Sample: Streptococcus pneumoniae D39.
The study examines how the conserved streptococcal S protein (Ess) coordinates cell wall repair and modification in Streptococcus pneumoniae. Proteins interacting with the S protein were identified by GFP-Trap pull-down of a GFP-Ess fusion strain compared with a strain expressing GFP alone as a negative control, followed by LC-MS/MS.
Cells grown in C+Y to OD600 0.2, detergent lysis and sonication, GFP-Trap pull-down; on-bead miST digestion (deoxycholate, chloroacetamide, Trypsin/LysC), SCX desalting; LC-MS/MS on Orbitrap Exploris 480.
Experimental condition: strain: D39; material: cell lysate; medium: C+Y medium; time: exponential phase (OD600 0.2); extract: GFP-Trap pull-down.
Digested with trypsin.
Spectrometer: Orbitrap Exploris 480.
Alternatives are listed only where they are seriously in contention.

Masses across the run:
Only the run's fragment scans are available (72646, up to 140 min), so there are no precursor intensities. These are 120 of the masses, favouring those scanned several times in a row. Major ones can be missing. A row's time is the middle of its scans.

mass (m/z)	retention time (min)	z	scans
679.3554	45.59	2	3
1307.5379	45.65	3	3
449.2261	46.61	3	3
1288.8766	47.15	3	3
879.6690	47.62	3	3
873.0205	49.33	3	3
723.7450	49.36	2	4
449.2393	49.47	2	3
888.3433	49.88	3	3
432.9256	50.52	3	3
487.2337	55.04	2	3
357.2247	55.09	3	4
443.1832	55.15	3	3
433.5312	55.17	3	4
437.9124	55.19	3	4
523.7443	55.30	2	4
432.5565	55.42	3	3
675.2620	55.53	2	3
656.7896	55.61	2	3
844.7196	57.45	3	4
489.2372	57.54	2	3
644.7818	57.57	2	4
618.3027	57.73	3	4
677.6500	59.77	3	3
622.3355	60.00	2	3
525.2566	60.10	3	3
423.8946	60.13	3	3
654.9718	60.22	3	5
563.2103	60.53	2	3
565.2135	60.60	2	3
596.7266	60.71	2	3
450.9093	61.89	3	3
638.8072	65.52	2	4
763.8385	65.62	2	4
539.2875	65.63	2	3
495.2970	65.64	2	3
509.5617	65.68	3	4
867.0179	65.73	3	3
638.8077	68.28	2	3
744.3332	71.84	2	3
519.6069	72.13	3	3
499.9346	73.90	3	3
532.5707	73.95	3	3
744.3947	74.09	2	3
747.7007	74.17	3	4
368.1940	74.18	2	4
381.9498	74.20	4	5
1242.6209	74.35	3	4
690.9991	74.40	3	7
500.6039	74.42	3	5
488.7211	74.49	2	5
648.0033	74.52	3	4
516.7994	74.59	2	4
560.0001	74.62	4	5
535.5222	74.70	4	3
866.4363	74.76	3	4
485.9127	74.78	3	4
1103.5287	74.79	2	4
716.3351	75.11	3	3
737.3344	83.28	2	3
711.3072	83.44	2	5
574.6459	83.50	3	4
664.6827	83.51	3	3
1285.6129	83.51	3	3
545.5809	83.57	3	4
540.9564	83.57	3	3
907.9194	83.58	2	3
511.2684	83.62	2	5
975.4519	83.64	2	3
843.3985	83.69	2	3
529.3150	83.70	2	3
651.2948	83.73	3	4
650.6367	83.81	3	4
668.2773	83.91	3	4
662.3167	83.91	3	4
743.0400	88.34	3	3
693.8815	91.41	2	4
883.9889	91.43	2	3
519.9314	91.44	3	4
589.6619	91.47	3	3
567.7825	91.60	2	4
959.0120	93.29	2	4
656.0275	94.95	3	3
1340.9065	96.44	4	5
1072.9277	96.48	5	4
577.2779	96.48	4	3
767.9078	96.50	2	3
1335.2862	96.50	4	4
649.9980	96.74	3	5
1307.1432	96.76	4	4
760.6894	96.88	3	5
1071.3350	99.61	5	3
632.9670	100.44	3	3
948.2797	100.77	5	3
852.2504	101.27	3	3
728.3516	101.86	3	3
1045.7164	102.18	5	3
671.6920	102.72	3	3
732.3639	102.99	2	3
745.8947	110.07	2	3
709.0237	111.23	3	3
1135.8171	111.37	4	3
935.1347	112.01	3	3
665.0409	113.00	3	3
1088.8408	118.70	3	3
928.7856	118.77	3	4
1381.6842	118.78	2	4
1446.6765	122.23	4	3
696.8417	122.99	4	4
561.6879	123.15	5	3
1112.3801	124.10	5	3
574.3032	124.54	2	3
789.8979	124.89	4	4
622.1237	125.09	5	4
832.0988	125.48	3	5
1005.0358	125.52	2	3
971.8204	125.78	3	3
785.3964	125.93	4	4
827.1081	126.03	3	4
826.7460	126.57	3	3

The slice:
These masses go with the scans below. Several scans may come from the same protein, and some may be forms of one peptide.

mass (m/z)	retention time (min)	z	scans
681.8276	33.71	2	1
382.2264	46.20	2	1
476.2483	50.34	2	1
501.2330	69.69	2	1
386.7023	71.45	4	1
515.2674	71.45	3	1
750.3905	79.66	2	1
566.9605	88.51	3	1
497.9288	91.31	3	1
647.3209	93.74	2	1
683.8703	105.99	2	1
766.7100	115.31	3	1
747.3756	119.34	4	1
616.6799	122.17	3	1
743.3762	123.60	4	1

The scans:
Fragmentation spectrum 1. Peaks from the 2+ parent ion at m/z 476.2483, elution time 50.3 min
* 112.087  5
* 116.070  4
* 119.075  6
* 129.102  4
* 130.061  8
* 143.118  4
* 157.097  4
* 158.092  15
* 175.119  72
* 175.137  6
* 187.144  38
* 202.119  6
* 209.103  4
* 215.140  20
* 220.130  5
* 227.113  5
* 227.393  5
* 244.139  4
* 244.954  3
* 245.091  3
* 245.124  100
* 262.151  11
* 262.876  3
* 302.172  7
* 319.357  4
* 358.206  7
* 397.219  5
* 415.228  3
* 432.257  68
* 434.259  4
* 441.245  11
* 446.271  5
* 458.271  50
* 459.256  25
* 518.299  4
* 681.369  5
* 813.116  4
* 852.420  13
Candidates, best first:
* VGNYELTR: favoured
Source protein: Cysteine desulfurase (SPD_0978, A0A0H2ZLI7), if the peptide is right
What each peak is:
imm(R-NH3) 112.087
a2 129.102
b2 157.097
y1-NH3 158.092
y1 175.119
y7 852.420

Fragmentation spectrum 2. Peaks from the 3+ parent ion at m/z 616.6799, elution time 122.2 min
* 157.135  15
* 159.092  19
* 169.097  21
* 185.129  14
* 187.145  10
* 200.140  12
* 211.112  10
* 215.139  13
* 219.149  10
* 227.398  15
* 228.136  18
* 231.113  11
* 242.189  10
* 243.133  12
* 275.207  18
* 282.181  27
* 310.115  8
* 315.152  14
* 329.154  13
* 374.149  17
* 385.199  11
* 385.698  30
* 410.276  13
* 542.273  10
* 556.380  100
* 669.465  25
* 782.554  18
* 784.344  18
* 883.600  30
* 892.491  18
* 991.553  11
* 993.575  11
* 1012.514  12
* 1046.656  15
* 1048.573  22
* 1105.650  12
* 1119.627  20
Candidates, best first:
* MQNLGWAYTLIPAIKK picked at isotope +1: probable
Source protein: PTS system, mannose/fructose/sorbose family protein, IID component (SPD_0262, A0A0H2ZQN6)
What each peak is:
imm(W) 159.092
y2 275.207
int(IPA) 282.181
b3 374.149
int(PAIK) 410.276
y5 556.380
y6 669.465
y7 782.554
b7-NH3 784.344
y8 883.600
y9 1046.656

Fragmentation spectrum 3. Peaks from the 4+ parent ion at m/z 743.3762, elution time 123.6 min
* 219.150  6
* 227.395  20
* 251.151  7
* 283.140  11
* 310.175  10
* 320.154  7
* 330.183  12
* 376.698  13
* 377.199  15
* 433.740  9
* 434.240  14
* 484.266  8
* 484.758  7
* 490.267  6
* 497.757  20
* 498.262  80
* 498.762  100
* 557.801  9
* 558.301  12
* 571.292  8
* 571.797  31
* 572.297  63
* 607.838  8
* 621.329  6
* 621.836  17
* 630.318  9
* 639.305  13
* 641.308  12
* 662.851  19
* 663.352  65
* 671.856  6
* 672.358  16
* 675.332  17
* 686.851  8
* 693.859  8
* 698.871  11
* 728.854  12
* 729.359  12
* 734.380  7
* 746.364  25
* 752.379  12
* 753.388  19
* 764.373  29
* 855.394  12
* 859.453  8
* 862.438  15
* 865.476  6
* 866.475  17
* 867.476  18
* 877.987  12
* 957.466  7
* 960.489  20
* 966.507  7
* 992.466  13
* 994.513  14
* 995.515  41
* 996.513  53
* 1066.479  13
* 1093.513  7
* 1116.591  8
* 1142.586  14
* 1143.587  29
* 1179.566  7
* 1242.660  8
Candidates, best first:
* HLEFFNTHPYVAAPVMGVTLALEEER: probable
Source protein: PTS system, mannose/fructose/sorbose family protein, IID component (SPD_0262, A0A0H2ZQN6)
What each peak is:
b2 251.151
y5 675.332
b12(2+) 728.854
b12(2+)+i 729.359
y6 746.364
b13(2+) 764.373
y7 859.453
b15(2+) 862.438
y10 1116.591

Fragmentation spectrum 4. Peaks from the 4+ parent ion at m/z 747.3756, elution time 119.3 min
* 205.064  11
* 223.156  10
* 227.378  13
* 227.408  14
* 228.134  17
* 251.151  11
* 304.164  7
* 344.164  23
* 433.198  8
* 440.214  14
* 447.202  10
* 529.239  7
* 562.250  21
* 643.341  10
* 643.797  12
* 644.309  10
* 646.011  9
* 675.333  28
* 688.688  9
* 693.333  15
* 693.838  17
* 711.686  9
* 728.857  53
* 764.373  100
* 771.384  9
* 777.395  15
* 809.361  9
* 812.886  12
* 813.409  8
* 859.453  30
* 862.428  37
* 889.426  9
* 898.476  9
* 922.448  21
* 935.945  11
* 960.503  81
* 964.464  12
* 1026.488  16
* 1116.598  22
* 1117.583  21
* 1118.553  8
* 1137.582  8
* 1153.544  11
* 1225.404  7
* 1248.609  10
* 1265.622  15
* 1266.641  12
Relative to scan 3, the neutral mass is about 16.00 Da heavier. Recurring here: that scan's b2, b12(2+), b13(2+), b15(2+), y5, y7 and y10.
Candidates, best first:
* HLEFFNTHPYVAAPVM(ox)GVTLALEEER: secure
Source protein: PTS system, mannose/fructose/sorbose family protein, IID component (SPD_0262, A0A0H2ZQN6)
What each peak is:
int(M(ox)G) 205.064
a2 223.156
b2 251.151
y2 304.164
int(PVM(ox)) 344.164
y3 433.198
y4 562.250
b10(2+) 643.797
y5 675.333
b11(2+) 693.333
b11(2+)+i 693.838
b12(2+) 728.857
b13(2+) 764.373
b21(3+) 771.384
b14(2+) 812.886
y7 859.453
b15(2+) 862.428
b7 889.426
b16(2+) 935.945
y8 960.503
b17(2+) 964.464
b8 1026.488
y10 1116.598

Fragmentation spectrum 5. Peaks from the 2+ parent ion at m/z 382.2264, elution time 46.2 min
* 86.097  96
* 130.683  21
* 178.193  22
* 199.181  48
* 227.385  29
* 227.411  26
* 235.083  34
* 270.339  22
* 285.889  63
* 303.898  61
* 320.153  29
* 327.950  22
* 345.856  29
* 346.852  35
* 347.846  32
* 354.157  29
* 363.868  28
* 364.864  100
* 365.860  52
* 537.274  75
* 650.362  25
Candidates, best first:
* IIAFSGR: uncertain
Source protein: DNA primase (dnaG, A0AA86X6J6), if the peptide is right
What each peak is:
imm(L/I) 86.097
a2 199.181
y5 537.274
y6 650.362

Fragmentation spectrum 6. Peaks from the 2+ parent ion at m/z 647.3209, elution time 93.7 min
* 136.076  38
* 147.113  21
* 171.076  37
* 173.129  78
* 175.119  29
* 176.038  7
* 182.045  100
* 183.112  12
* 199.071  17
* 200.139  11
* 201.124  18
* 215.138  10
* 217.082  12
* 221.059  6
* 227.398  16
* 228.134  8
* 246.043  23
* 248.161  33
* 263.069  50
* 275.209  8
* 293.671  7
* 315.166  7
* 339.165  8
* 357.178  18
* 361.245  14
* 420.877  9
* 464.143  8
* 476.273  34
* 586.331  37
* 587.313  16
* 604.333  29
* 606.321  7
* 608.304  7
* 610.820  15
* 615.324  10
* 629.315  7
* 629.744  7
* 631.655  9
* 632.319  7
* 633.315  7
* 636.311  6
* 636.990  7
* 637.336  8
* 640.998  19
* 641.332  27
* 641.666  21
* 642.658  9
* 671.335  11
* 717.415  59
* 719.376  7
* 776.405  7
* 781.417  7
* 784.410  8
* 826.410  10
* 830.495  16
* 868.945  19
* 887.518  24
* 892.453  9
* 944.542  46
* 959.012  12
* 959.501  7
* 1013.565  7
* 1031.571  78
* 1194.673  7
Candidates, best first:
* DM(ox)SGGILQDITK: secure
Source protein: PTS system, mannose/fructose/sorbose family protein, IID component (SPD_0262, A0A0H2ZQN6)
What each peak is:
y1 147.113
b2-CH4SO 199.071
int(GGI) 228.134
y2 248.161
b2 263.069
int(SGGI) 315.166
int(LQD) 357.178
y3 361.245
b5 464.143
y4 476.273
y5 604.333
p-CH4SO(2+) 615.324
y6 717.415
y7 830.495
y8 887.518
y9 944.542
y10-H2O 1013.565
y10 1031.571

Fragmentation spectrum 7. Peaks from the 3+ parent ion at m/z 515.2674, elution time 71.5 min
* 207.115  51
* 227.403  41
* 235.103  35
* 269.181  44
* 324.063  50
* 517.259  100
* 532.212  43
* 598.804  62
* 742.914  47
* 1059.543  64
Candidates, best first:
* AYIHWDKLPEGSK: probable
Source protein: PTS system, mannose/fructose/sorbose family protein, IID component (SPD_0262, A0A0H2ZQN6)
What each peak is:
a2 207.115
y5 517.259
y10(2+) 598.804
y9 1059.543

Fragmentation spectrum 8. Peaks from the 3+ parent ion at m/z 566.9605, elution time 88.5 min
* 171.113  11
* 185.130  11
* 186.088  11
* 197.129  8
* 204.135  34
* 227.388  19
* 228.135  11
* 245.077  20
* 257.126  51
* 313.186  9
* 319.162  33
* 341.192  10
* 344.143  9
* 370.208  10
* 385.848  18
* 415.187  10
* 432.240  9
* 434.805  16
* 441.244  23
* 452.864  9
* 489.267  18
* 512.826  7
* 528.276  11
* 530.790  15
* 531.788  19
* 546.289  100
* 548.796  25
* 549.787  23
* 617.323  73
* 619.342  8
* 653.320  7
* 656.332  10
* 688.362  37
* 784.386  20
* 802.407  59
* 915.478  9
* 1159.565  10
Candidates, best first:
* GAQLAVDEINAAGGIDGK: secure
Source protein: Branched-chain amino acid ABC transporter, amino acid-binding protein (livJ, A0A0H2ZLW7)
What each peak is:
int(AV) 171.113
int(LA) 185.130
int(NA) 186.088
y2 204.135
int(IN) 228.135
int(DE) 245.077
b3 257.126
int(AQL) 313.186
y3 319.162
int(VDE) 344.143
b4 370.208
y4 432.240
b5 441.244
y5 489.267
y6-H2O 528.276
y6 546.289
y7 617.323
y14-H2O(2+) 656.332
y8 688.362
b8 784.386
y9 802.407
y10 915.478
y12 1159.565

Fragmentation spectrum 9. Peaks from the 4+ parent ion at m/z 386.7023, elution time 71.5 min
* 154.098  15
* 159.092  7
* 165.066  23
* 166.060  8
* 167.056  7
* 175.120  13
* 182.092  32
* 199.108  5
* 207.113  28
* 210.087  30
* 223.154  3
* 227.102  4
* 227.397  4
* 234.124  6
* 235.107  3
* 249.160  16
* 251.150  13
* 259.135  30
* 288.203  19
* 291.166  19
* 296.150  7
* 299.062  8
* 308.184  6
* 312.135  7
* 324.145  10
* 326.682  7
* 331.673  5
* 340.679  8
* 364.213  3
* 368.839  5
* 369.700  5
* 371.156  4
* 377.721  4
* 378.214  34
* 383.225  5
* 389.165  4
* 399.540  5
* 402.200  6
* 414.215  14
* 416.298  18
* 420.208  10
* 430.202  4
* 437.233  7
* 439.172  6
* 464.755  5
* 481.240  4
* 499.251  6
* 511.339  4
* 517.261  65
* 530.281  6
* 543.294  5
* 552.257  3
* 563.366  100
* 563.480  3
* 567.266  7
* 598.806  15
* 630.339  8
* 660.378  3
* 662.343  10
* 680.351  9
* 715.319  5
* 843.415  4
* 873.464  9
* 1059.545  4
The same neutral mass as scan 7, in a different charge state and at about the same time. Recurring here: that scan's y5, y9 and y10(2+).
Candidates, best first:
* AYIHWDKLPEGSK: secure
Source protein: PTS system, mannose/fructose/sorbose family protein, IID component (SPD_0262, A0A0H2ZQN6)
What each peak is:
imm(W) 159.092
a2 207.113
b4-H2O(2+) 234.124
b2 235.107
y5(2+) 259.135
y3 291.166
int(PEGS) 371.156
y10(3+) 399.540
y4-H2O 402.200
int(YIH) 414.215
y4 420.208
y8(2+) 437.233
int(HWD) 439.172
y5-H2O 499.251
y5 517.261
y9(2+) 530.281
int(WDKL) 543.294
int(IHWD) 552.257
int(HWDK) 567.266
y10(2+) 598.806
y6 630.339
y8 873.464
y9 1059.545

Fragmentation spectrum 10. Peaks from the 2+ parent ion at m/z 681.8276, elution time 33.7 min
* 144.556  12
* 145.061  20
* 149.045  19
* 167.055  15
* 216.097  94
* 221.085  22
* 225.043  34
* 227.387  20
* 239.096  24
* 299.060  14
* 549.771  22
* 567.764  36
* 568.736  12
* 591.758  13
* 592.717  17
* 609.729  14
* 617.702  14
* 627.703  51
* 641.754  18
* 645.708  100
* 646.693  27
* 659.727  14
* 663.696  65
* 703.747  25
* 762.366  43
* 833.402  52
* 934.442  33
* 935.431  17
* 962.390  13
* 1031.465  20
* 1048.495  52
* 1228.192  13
Candidates, best first:
* SGAVNTAGNSVEEK: probable
Source protein: Branched-chain amino acid ABC transporter, amino acid-binding protein (livJ, A0A0H2ZLW7)
What each peak is:
b2 145.061
b3 216.097
y7 762.366
y8 833.402
y9 934.442
y10-NH3 1031.465
y10 1048.495

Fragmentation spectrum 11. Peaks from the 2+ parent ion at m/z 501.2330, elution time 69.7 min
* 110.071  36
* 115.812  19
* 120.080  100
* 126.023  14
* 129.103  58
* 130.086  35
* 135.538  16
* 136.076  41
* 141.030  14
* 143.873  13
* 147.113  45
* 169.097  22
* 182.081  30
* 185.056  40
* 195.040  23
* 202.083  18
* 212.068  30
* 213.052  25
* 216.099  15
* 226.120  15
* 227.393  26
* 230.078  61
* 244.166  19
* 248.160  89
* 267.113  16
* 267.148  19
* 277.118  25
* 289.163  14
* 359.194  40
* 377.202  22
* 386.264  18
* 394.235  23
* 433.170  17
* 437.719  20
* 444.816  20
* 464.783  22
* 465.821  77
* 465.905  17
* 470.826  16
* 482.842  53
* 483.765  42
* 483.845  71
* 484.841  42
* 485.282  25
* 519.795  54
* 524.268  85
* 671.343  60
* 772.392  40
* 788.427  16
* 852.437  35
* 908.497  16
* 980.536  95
Candidates, best first:
* DNTFFETK: secure
Source protein: Cysteine desulfurase (SPD_0978, A0A0H2ZLI7)
What each peak is:
imm(F) 120.080
y1-H2O 129.103
y1-NH3 130.086
y1 147.113
a2 202.083
b2-H2O 212.068
b2-NH3 213.052
b2 230.078
y2 248.160
y3-H2O 359.194
y3 377.202
y4 524.268
y5 671.343
y6 772.392

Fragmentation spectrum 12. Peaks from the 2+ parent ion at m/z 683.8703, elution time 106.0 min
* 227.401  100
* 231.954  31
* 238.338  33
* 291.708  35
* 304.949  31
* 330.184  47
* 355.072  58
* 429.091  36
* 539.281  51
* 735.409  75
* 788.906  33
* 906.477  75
Candidates, best first:
* VTFLGNPVSFTGK: probable
Source protein: Thiol peroxidase (tpx, Q04JB8)
What each peak is:
b3-H2O 330.184
y5 539.281
y7 735.409
y9 906.477

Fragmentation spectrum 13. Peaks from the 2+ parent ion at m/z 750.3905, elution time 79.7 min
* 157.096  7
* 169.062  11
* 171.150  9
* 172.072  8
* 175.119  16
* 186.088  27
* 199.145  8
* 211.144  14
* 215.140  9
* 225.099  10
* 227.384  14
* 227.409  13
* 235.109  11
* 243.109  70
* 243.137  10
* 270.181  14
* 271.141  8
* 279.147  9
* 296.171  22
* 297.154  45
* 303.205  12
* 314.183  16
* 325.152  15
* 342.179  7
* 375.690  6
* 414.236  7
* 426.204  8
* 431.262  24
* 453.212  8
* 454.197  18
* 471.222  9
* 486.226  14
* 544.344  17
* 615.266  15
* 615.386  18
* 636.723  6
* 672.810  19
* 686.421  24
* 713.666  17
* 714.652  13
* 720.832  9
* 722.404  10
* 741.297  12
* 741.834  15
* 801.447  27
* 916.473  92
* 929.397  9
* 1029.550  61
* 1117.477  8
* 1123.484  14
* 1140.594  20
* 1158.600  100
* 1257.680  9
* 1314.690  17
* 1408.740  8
Candidates, best first:
* ANGVEIDDAAIQGVK: secure
Source protein: PTS system, mannose/fructose/sorbose family protein, IID component (SPD_0262, A0A0H2ZQN6)
What each peak is:
int(GV) 157.096
b2-NH3 169.062
int(NG) 172.072
b2 186.088
b3-H2O 225.099
b3 243.109
int(NGV) 271.141
y3 303.205
a4 314.183
b4-NH3 325.152
b4 342.179
y4-NH3 414.236
y4 431.262
b5-H2O 453.212
b5-NH3 454.197
b5 471.222
y5 544.344
y6 615.386
y7 686.421
y8 801.447
y9 916.473
y10 1029.550
y11-H2O 1140.594
y11 1158.600
y12 1257.680
y13 1314.690

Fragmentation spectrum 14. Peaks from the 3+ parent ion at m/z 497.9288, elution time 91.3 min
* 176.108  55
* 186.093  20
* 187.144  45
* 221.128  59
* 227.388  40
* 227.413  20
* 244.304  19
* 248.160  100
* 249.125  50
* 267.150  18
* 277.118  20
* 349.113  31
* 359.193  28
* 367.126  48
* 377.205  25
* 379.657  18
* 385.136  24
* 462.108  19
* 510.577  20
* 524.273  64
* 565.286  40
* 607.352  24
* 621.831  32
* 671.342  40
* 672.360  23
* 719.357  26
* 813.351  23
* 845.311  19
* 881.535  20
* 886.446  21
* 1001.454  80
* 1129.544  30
Candidates, best first:
* FTLKDNTFFETK picked at isotope +1: probable
Source protein: Cysteine desulfurase (SPD_0978, A0A0H2ZLI7)
What each peak is:
a2 221.128
y2 248.160
b2 249.125
int(FE) 277.118
y3-H2O 359.193
y3 377.205
y4 524.273
y9(2+) 565.286
y10(2+) 621.831
y5 671.342
y7 886.446
y8 1001.454
y9 1129.544

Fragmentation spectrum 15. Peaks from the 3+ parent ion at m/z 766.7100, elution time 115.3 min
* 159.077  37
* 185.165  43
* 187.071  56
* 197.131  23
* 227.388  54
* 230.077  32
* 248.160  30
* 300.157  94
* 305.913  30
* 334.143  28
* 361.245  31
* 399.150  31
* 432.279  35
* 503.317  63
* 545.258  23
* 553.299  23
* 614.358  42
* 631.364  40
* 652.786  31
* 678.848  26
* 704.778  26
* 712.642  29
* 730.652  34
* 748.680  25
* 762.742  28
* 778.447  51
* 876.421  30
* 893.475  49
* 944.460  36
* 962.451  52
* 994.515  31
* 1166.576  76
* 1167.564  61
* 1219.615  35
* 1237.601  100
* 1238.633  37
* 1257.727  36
Candidates, best first:
* GEIVADETFVAGDTDFQAALTK: secure
Source protein: Branched-chain amino acid ABC transporter, amino acid-binding protein (livJ, A0A0H2ZLW7)
What each peak is:
a2 159.077
b2 187.071
y2 248.160
b3 300.157
y3 361.245
y4 432.279
y5 503.317
y6-NH3 614.358
y7 778.447
y8 893.475
b9 962.451
y9 994.515
y11 1166.576
y12-H2O 1219.615
y12 1237.601

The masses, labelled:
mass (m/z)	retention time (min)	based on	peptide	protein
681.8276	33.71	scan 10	SGAVNTAGNSVEEK	livJ
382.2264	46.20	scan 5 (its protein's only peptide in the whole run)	IIAFSGR (uncertain)	dnaG, if the peptide is right (rests on one peptide)
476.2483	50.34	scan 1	VGNYELTR (uncertain)	Cysteine desulfurase (A0A0H2ZLI7), if the peptide is right
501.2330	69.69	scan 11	DNTFFETK	Cysteine desulfurase (A0A0H2ZLI7)
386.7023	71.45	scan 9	AYIHWDKLPEGSK	PTS system, mannose/fructose/sorbose family protein, IID component (A0A0H2ZQN6)
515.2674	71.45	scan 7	AYIHWDKLPEGSK	PTS system, mannose/fructose/sorbose family protein, IID component (A0A0H2ZQN6)
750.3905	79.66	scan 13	ANGVEIDDAAIQGVK	PTS system, mannose/fructose/sorbose family protein, IID component (A0A0H2ZQN6)
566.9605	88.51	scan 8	GAQLAVDEINAAGGIDGK	livJ
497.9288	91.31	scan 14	FTLKDNTFFETK picked at isotope +1	Cysteine desulfurase (A0A0H2ZLI7)
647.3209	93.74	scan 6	DM(ox)SGGILQDITK	PTS system, mannose/fructose/sorbose family protein, IID component (A0A0H2ZQN6)
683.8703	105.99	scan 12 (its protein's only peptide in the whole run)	VTFLGNPVSFTGK	tpx (rests on one peptide)
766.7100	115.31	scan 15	GEIVADETFVAGDTDFQAALTK	livJ
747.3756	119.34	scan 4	HLEFFNTHPYVAAPVM(ox)GVTLALEEER	PTS system, mannose/fructose/sorbose family protein, IID component (A0A0H2ZQN6)
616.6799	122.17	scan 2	MQNLGWAYTLIPAIKK picked at isotope +1	PTS system, mannose/fructose/sorbose family protein, IID component (A0A0H2ZQN6)
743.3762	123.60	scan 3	HLEFFNTHPYVAAPVMGVTLALEEER	PTS system, mannose/fructose/sorbose family protein, IID component (A0A0H2ZQN6)

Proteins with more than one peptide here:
- Scans 2, 3, 4, 6, 7, 9 and 13: 5 peptides of PTS system, mannose/fructose/sorbose family protein, IID component (SPD_0262, A0A0H2ZQN6). These scans cover residues 31-46, 61-101, 172-183 and 218-230 of its 303 residues.
- Scans 8, 10 and 15: 3 peptides of Branched-chain amino acid ABC transporter, amino acid-binding protein (livJ, A0A0H2ZLW7). These scans cover residues 26-39, 63-80 and 203-224 of its 386 residues.
- Scans 11 and 14: 2 peptides of Cysteine desulfurase (SPD_0978, A0A0H2ZLI7). These scans cover residues 25-36 of its 115 residues. Scan 1 may belong here too.